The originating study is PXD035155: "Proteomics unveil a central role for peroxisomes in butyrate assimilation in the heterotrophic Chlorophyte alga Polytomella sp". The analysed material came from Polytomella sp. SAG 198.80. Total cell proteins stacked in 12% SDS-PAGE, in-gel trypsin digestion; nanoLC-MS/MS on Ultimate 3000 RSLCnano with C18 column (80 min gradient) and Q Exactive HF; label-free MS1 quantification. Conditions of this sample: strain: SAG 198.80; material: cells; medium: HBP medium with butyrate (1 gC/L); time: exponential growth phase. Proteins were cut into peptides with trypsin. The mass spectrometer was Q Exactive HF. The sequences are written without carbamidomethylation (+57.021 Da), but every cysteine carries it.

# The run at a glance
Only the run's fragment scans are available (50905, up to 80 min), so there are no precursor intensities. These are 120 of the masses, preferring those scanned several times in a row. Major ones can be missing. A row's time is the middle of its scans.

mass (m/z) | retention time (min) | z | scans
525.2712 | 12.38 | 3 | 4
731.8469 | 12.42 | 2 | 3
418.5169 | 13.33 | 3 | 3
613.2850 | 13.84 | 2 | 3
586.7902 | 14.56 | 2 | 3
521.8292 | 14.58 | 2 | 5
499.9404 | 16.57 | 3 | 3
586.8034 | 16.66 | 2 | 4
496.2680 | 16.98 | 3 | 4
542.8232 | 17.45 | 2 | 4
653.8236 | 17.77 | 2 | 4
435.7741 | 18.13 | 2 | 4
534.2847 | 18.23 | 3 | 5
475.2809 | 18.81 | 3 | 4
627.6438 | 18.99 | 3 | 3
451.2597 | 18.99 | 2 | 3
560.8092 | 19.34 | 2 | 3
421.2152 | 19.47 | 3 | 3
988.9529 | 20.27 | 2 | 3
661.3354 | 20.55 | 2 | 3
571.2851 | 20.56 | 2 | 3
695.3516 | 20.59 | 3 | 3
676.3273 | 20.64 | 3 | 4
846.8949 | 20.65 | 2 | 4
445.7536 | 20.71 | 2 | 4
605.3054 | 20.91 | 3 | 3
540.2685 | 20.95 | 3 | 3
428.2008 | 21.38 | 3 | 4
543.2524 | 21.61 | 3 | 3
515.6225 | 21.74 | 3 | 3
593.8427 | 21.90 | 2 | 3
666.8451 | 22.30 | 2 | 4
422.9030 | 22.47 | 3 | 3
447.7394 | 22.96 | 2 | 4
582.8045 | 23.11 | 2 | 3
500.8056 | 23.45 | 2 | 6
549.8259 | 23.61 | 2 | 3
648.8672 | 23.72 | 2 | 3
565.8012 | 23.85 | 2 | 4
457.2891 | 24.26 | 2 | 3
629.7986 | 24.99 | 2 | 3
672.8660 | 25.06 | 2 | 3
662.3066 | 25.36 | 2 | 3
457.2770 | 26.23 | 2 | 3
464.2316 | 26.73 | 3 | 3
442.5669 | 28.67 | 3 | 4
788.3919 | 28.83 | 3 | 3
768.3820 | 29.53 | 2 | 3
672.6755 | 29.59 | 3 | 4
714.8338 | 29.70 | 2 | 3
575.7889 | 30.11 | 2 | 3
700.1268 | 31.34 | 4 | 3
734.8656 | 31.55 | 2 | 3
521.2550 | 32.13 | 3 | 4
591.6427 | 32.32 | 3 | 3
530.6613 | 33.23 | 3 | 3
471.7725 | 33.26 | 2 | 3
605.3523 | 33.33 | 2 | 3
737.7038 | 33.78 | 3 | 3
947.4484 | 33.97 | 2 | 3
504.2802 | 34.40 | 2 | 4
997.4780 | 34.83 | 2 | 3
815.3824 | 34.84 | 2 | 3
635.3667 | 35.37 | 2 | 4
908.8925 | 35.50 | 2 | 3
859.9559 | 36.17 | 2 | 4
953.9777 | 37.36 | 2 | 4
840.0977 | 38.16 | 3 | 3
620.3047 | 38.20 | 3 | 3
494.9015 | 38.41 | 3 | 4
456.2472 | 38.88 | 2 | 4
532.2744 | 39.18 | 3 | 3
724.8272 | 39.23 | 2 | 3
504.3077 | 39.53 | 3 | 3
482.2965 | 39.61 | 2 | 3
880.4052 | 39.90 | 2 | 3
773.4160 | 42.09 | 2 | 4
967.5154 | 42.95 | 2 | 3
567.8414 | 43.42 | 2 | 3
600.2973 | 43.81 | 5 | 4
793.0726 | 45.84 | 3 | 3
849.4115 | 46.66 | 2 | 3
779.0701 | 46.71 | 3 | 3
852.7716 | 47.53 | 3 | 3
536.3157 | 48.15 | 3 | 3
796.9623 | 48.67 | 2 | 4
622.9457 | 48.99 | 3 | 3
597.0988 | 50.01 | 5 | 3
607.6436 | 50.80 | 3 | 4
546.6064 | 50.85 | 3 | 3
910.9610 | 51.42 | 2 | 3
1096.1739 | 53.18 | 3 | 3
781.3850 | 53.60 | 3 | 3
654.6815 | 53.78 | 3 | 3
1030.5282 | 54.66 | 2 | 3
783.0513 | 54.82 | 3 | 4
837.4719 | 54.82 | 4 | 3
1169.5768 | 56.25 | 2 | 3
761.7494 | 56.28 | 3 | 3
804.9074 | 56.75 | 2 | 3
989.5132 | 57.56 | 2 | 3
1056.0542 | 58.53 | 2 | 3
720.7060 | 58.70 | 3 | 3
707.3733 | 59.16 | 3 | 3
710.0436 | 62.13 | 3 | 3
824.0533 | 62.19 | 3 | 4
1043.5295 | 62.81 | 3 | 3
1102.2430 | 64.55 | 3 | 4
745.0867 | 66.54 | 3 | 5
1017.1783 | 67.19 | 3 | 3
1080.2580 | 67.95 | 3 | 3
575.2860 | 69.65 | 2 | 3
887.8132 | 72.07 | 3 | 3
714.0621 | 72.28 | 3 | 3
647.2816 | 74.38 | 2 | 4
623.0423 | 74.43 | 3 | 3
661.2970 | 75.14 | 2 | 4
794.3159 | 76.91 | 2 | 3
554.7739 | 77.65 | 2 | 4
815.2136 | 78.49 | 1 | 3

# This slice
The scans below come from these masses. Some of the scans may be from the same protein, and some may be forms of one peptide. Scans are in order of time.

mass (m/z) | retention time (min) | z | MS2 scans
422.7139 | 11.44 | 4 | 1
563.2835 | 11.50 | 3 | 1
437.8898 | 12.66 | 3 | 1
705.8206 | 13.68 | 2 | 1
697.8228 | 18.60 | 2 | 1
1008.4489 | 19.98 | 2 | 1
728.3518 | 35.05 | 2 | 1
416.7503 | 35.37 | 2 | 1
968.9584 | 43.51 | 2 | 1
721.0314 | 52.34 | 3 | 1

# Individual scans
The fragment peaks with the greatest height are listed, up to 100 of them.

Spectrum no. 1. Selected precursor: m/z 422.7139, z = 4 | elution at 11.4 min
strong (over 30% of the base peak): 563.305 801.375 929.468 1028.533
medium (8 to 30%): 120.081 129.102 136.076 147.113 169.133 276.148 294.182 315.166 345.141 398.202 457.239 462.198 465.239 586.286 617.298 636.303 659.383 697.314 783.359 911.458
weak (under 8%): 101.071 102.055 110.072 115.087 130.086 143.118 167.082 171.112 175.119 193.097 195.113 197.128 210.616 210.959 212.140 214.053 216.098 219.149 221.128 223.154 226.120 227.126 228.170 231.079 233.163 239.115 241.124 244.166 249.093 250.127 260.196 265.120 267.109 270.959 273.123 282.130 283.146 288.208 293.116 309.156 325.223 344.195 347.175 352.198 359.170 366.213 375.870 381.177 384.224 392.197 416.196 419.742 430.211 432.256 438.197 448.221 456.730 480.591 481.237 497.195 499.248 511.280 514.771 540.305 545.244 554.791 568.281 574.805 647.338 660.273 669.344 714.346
Peaks accounted for:
147.11,y1+ +K
294.18,y2+ +F
457.24,y3+ +Y
586.29,y4+ +E
714.35,y5+ +Q
801.38,y6+ +S
929.47,y7+ +K
465.24,y7++
1028.53,y8+ +V
514.77,y8++
563.31,y9++ +P
375.87,y9+++
480.59,y12+++ +KAD
249.09,b2+ +TM(+15.99)
448.22,b4+ +KA
282.13,b5++ +D
129.10,y1-H2O+
130.09,y1-NH3+
568.28,y4-H2O+
697.31,y5-NH3+
783.36,y6-H2O+
911.46,y7-H2O+
456.73,y7-NH3++
554.79,y9-NH3++
647.34,y11-H2O++
231.08,b2-H2O+
359.17,b3-H2O+
384.22,b4-CH4SO+
430.21,b4-H2O+
216.10,b4-NH3++
499.25,b5-CH4SO+
545.24,b5-H2O+
273.12,b5-H2O++
169.13,int. PV-CO
197.13,int. PV
228.17,int. VK
315.17,int. KAD
325.22,int. PVK
344.20,int. KSQ
345.14,int. SQE
347.18,int. M(+15.99)KA
462.20,int. M(+15.99)KAD
101.07,immonium Q
102.06,immonium E
120.08,immonium F
136.08,immonium Y
Leading candidate: TM(+15.99)KADPVKSQEYFK
Match probability: 0.99
Source protein: Peroxiredoxin (PPAR00522_LOCUS22015, A0A7S0YR55, Polytomella parva)

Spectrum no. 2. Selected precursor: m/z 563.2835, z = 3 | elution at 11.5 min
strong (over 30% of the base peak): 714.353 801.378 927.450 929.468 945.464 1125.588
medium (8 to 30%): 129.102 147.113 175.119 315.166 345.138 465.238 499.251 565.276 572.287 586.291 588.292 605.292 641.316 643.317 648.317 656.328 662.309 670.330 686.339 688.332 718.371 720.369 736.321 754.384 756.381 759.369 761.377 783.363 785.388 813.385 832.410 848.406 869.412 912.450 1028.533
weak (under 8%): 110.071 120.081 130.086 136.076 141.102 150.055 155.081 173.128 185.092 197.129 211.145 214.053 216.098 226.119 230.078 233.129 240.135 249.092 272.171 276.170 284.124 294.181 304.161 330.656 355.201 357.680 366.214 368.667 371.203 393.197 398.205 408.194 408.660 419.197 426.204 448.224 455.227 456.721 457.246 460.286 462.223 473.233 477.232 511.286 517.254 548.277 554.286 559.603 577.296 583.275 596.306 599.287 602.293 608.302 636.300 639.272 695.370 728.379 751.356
Same neutral mass as scan 1, at another charge and at about the same time. The peaks in common include that scan's y2+, y3+, y4+, y5+, y6+, y7+, y7++ and y8+.
Peaks accounted for:
147.11,y1+ +K
294.18,y2+ +F
457.25,y3+ +Y
586.29,y4+ +E
714.35,y5+ +Q
357.68,y5++
801.38,y6+ +S
929.47,y7+ +K
465.24,y7++
1028.53,y8+ +V
1125.59,y9+ +P
656.33,y11++ +AD
720.37,y12++ +K
249.09,b2+ +TM(+15.99)
448.22,b4+ +KA
330.66,b6++ +DP
759.37,b7+ +V
129.10,y1-H2O+
130.09,y1-NH3+
276.17,y2-H2O+
783.36,y6-H2O+
912.45,y7-NH3+
456.72,y7-NH3++
554.29,y9-H2O++
785.39,y13-NH3++
185.09,b2-CH4SO+
216.10,b4-NH3++
499.25,b5-CH4SO+
596.31,b6-CH4SO+
695.37,b7-CH4SO+
284.12,int. ADP
315.17,int. KAD
345.14,int. SQE
473.23,int. KSQE
120.08,immonium F
136.08,immonium Y
Leading candidate: TM(+15.99)KADPVKSQEYFK
Match probability: 0.99
Source protein: Peroxiredoxin (PPAR00522_LOCUS22015, A0A7S0YR55, Polytomella parva)
Looks chimeric with: ALNNAEKPSGEDITAR (3+), giving y1+ 175.12, y4+ 460.29, y7+ 761.38, y8+ 848.41, y9+ 945.46

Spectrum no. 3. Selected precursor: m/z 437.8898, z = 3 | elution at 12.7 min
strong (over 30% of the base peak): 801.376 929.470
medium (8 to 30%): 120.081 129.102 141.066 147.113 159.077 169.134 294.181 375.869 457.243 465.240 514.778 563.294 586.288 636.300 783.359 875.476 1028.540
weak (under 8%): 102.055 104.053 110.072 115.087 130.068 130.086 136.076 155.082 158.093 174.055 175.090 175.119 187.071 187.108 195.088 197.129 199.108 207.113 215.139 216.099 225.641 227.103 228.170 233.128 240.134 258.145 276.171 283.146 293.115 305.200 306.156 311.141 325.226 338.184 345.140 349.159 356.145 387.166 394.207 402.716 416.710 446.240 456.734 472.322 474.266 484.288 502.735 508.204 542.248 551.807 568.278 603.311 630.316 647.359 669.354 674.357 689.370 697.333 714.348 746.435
Relative to scan 1, the neutral mass is about 376.18 Da lighter. The peaks in common include scan 1's y5+, y6+, y7+, y7++, y8+, y8++, y9++ and y9+++.
Peaks accounted for:
147.11,y1+ +K
294.18,y2+ +F
457.24,y3+ +Y
586.29,y4+ +E
714.35,y5+ +Q
801.38,y6+ +S
929.47,y7+ +K
465.24,y7++
1028.54,y8+ +V
514.78,y8++
563.29,y9++ +P
375.87,y9+++
187.07,b2+ +AD
129.10,y1-H2O+
130.09,y1-NH3+
276.17,y2-H2O+
568.28,y4-H2O+
349.16,y5-NH3++
783.36,y6-H2O+
159.08,a2+
169.13,int. PV-CO
197.13,int. PV
216.10,int. SQ
228.17,int. VK
283.15,int. YF-CO
293.12,int. EY
311.14,int. YF
345.14,int. SQE
508.20,int. SQEY
669.35,int. PVKSQE
102.06,immonium E
120.08,immonium F
136.08,immonium Y
Leading candidate: ADPVKSQEYFK
Match probability: 0.99
Source protein: Peroxiredoxin (PPAR00522_LOCUS22015, A0A7S0YR55, Polytomella parva)

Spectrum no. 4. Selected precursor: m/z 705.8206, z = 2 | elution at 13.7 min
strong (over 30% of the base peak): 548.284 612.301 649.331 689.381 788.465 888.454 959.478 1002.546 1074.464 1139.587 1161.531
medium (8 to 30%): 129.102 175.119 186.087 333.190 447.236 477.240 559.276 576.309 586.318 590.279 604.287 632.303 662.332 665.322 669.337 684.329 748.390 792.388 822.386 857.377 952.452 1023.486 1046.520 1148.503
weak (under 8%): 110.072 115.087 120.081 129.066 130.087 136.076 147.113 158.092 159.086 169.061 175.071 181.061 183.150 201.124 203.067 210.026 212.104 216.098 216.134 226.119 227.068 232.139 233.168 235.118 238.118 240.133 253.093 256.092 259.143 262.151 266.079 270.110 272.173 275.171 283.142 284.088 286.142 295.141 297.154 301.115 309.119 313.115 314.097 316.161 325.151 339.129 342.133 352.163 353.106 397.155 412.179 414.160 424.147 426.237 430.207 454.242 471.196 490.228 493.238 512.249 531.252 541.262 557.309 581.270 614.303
Peaks accounted for:
147.11,y1+ +K
333.19,y2+ +W
447.24,y3+ +N
548.28,y4+ +T
649.33,y5+ +T
748.39,y6+ +V
952.45,y8+ +GM(+15.99)
1023.49,y9+ +A
512.25,y9++
186.09,b2+ +GQ
301.12,b3+ +D
129.10,y1-H2O+
130.09,y1-NH3+
316.16,y2-NH3+
430.21,y3-NH3+
531.25,y4-NH3+
632.30,y5-NH3+
888.45,y8-CH4SO+
1046.52,y10-CH4SO+
169.06,b2-NH3+
284.09,b3-NH3+
158.09,a2+
216.10,int. SAG
Leading candidate: GQDSAGM(+15.99)VTTNWK
Match probability: 0.99
Source protein: amidophosphoribosyltransferase (PPAR00522_LOCUS5685, A0A7S0UV96, Polytomella parva)

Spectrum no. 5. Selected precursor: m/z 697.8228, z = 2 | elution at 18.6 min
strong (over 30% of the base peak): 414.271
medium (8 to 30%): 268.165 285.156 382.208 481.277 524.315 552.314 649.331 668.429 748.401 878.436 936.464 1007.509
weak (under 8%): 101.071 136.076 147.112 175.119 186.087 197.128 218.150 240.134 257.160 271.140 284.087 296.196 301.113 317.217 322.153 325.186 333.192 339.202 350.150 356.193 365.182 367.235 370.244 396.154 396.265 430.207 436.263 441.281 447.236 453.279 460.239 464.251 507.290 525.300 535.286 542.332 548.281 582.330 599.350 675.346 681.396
Against scan 4, the neutral mass is about 16.00 Da lighter. Shared peaks include scan 4's b2+, b3+, y1+, y2+, y3+, y4+, y5+ and y6+. Shifted by that mass: scan 4's y8+ to 936.46, y9+ to 1007.51.
Peaks accounted for:
147.11,y1+ +K
333.19,y2+ +W
447.24,y3+ +N
548.28,y4+ +T
649.33,y5+ +T
748.40,y6+ +V
936.46,y8+ +GM
1007.51,y9+ +A
186.09,b2+ +GQ
301.11,b3+ +D
430.21,y3-NH3+
284.09,b3-NH3+
101.07,immonium Q
Leading candidate: GQDSAGMVTTNWK
Match probability: 0.99
Source protein: amidophosphoribosyltransferase (PPAR00522_LOCUS5685, A0A7S0UV96, Polytomella parva)

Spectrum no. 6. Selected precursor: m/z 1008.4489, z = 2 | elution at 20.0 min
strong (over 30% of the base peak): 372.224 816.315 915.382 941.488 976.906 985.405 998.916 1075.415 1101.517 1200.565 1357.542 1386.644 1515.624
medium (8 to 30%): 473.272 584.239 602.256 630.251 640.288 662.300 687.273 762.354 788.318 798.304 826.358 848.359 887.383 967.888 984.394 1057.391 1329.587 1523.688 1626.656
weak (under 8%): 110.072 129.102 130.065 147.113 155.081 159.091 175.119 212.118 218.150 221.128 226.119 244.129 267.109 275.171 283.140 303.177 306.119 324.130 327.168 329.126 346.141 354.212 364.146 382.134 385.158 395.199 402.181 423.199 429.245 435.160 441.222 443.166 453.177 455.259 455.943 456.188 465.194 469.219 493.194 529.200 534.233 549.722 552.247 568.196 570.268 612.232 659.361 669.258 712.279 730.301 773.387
Peaks accounted for:
147.11,y1+ +K
218.15,y2+ +A
275.17,y3+ +G
372.22,y4+ +P
473.27,y5+ +T
659.36,y6+ +W
773.39,y7+ +N
941.49,y9+ +PA
1101.52,y10+ +C
1200.57,y11+ +V
1386.64,y13+ +GE
1523.69,y14+ +H
762.35,y14++
364.15,b3+ +FTD
493.19,b4+ +E
630.25,b5+ +H
687.27,b6+ +G
816.32,b7+ +E
915.38,b8+ +V
1075.42,b9+ +C
1357.54,b12+ +PAN
129.10,y1-H2O+
354.21,y4-H2O+
455.26,y5-H2O+
346.14,b3-H2O+
612.23,b5-H2O+
669.26,b6-H2O+
798.30,b7-H2O+
1057.39,b9-H2O+
529.20,b9-H2O++
1626.66,b14-H2O+
221.13,a2+
465.19,a4+
602.26,a5+
788.32,a7+
887.38,a8+
155.08,int. PG
226.12,int. PGA
267.11,int. EH
283.14,int. PAN
306.12,int. EHG-H2O
324.13,int. EHG
327.17,int. TPGA
329.13,int. CPA
382.13,int. DEH
423.20,int. HGEV
469.22,int. PANW
570.27,int. PANWT
110.07,immonium H
159.09,immonium W
Leading candidate: FTDEHGEVCPANWTPGAK
Match probability: 0.99
Source protein: Peroxiredoxin (PPAR00522_LOCUS22015, A0A7S0YR55, Polytomella parva)

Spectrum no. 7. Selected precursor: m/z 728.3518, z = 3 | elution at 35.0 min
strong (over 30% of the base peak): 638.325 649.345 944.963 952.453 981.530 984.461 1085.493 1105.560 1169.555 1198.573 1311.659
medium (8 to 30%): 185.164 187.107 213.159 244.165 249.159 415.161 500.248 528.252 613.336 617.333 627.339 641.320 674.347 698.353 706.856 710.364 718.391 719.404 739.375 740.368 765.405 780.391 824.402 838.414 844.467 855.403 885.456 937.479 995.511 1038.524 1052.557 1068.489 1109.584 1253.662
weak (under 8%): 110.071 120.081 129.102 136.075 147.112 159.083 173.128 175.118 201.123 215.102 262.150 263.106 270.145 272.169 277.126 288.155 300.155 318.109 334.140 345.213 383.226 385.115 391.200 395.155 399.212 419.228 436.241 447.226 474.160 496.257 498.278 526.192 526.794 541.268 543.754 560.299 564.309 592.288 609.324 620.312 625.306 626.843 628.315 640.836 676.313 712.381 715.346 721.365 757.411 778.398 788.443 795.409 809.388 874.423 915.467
Peaks accounted for:
175.12,y1+ +R
262.15,y2+ +S
399.21,y3+ +H
498.28,y4+ +V
740.37,y6+ +NQ
855.40,y7+ +D
1085.49,y9+ +TE
1198.57,y10+ +I
1311.66,y11+ +I
778.40,y13++ +MI
215.10,b2+ +DV
984.46,b9+
187.11,a2+
318.11,int. GEM
415.16,int. PGEM
110.07,immonium H
Leading candidate: DVEPGEMIIITEDNQVHSR at M+1
Match probability: 0.99
Source protein: amidophosphoribosyltransferase (PPAR00522_LOCUS5685, A0A7S0UV96, Polytomella parva)

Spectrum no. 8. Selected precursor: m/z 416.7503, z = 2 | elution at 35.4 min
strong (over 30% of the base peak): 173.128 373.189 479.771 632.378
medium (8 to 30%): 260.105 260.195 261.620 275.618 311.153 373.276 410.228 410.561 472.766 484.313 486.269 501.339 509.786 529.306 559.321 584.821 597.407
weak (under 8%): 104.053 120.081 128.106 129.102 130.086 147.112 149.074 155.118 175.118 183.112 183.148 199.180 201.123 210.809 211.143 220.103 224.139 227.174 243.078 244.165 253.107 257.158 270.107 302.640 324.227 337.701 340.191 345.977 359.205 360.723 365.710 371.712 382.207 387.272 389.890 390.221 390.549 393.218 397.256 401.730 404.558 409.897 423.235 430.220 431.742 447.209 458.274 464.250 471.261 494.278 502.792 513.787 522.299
Peaks accounted for:
147.11,y1+ +K
260.20,y2+ +L
373.28,y3+ +L
501.34,y4+ +Q
632.38,y5+ +M
201.12,b2+ +SL
129.10,y1-H2O+
130.09,y1-NH3+
484.31,y4-NH3+
183.11,b2-H2O+
173.13,a2+
373.19,int. LMQ
486.27,int. LMQL
104.05,immonium M
Leading candidate: SLMQLLK
Match probability: 0.95
Source protein: amidophosphoribosyltransferase (PPAR00522_LOCUS5685, A0A7S0UV96, Polytomella parva)

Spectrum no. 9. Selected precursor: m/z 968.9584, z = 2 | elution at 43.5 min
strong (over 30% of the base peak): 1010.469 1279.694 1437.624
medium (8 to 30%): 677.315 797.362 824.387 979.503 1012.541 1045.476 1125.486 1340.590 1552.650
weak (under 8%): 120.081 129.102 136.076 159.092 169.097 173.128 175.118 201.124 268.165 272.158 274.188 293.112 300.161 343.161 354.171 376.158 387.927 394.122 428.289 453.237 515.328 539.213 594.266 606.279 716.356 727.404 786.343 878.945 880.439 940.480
Peaks accounted for:
175.12,y1+ +R
606.28,y6+
677.32,y7+ +A
824.39,y8+ +F
1010.47,y9+ +W
1125.49,y10+ +D
1340.59,y12+ +TN
1437.62,y13+ +P
1552.65,y14+ +D
201.12,b2+ +SL
272.16,b3+ +A
173.13,a2+
120.08,immonium F
159.09,immonium W
Leading candidate: SLAIDPTNDWFATGSADR
Match probability: 0.99
Source protein: Uncharacterized protein (PPAR00522_LOCUS17342, A0A7S0VAH4, Polytomella parva)

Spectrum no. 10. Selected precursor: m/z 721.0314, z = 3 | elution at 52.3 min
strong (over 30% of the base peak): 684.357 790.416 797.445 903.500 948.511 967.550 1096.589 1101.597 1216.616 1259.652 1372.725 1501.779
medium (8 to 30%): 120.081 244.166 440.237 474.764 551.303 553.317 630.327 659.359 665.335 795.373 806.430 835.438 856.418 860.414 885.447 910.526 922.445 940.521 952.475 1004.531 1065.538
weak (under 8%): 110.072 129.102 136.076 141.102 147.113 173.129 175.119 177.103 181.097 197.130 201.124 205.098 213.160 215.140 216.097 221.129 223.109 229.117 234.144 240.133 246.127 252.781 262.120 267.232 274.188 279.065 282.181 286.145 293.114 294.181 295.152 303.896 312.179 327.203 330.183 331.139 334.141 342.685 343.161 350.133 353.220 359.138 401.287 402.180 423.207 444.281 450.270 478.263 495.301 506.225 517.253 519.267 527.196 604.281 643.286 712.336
Peaks accounted for:
175.12,y1+ +R
312.18,y2+ +H
440.24,y3+ +Q
553.32,y4+ +L
684.36,y5+ +M
342.69,y5++
797.45,y6+ +L
910.53,y7+ +L
967.55,y8+ +G
1096.59,y9+ +E
1259.65,y10+ +Y
630.33,y10++
1372.73,y11+ +L
1501.78,y12+ +E
205.10,b2+ +FG
262.12,b3+ +G
295.15,y2-NH3+
423.21,y3-NH3+
359.14,b4-NH3+
643.29,b7-NH3+
177.10,a2+
201.12,int. VE-CO
229.12,int. VE
293.11,int. YE
343.16,int. NVE
350.13,int. YEG
110.07,immonium H
120.08,immonium F
136.08,immonium Y
Leading candidate: FGGNANVELYEGLLMLQHR
Match probability: 0.99
Source protein: amidophosphoribosyltransferase (PPAR00522_LOCUS5685, A0A7S0UV96, Polytomella parva)

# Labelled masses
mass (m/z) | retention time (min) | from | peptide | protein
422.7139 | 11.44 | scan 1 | TM(+15.99)KADPVKSQEYFK | Peroxiredoxin (A0A7S0YR55)
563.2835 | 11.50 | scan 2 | TM(+15.99)KADPVKSQEYFK | Peroxiredoxin (A0A7S0YR55)
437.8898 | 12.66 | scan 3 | ADPVKSQEYFK | Peroxiredoxin (A0A7S0YR55)
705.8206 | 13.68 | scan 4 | GQDSAGM(+15.99)VTTNWK | amidophosphoribosyltransferase (A0A7S0UV96)
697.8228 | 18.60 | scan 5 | GQDSAGMVTTNWK | amidophosphoribosyltransferase (A0A7S0UV96)
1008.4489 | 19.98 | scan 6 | FTDEHGEVCPANWTPGAK | Peroxiredoxin (A0A7S0YR55)
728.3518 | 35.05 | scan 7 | DVEPGEMIIITEDNQVHSR at M+1 | amidophosphoribosyltransferase (A0A7S0UV96)
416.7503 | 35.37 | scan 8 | SLMQLLK | amidophosphoribosyltransferase (A0A7S0UV96)
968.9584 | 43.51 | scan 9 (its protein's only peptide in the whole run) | SLAIDPTNDWFATGSADR | Uncharacterized protein (A0A7S0VAH4) (rests on one peptide)
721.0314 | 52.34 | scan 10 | FGGNANVELYEGLLMLQHR | amidophosphoribosyltransferase (A0A7S0UV96)

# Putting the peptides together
- Scans 1, 2, 3 and 6: 3 peptides of Peroxiredoxin (PPAR00522_LOCUS22015, A0A7S0YR55, Polytomella parva). These scans cover residues 165-196 of its 199 residues.
- Scans 4, 5, 7, 8 and 10: 4 peptides of amidophosphoribosyltransferase (PPAR00522_LOCUS5685, A0A7S0UV96, Polytomella parva). These scans cover residues 93-124, 256-262 and 320-338 of its 601 residues.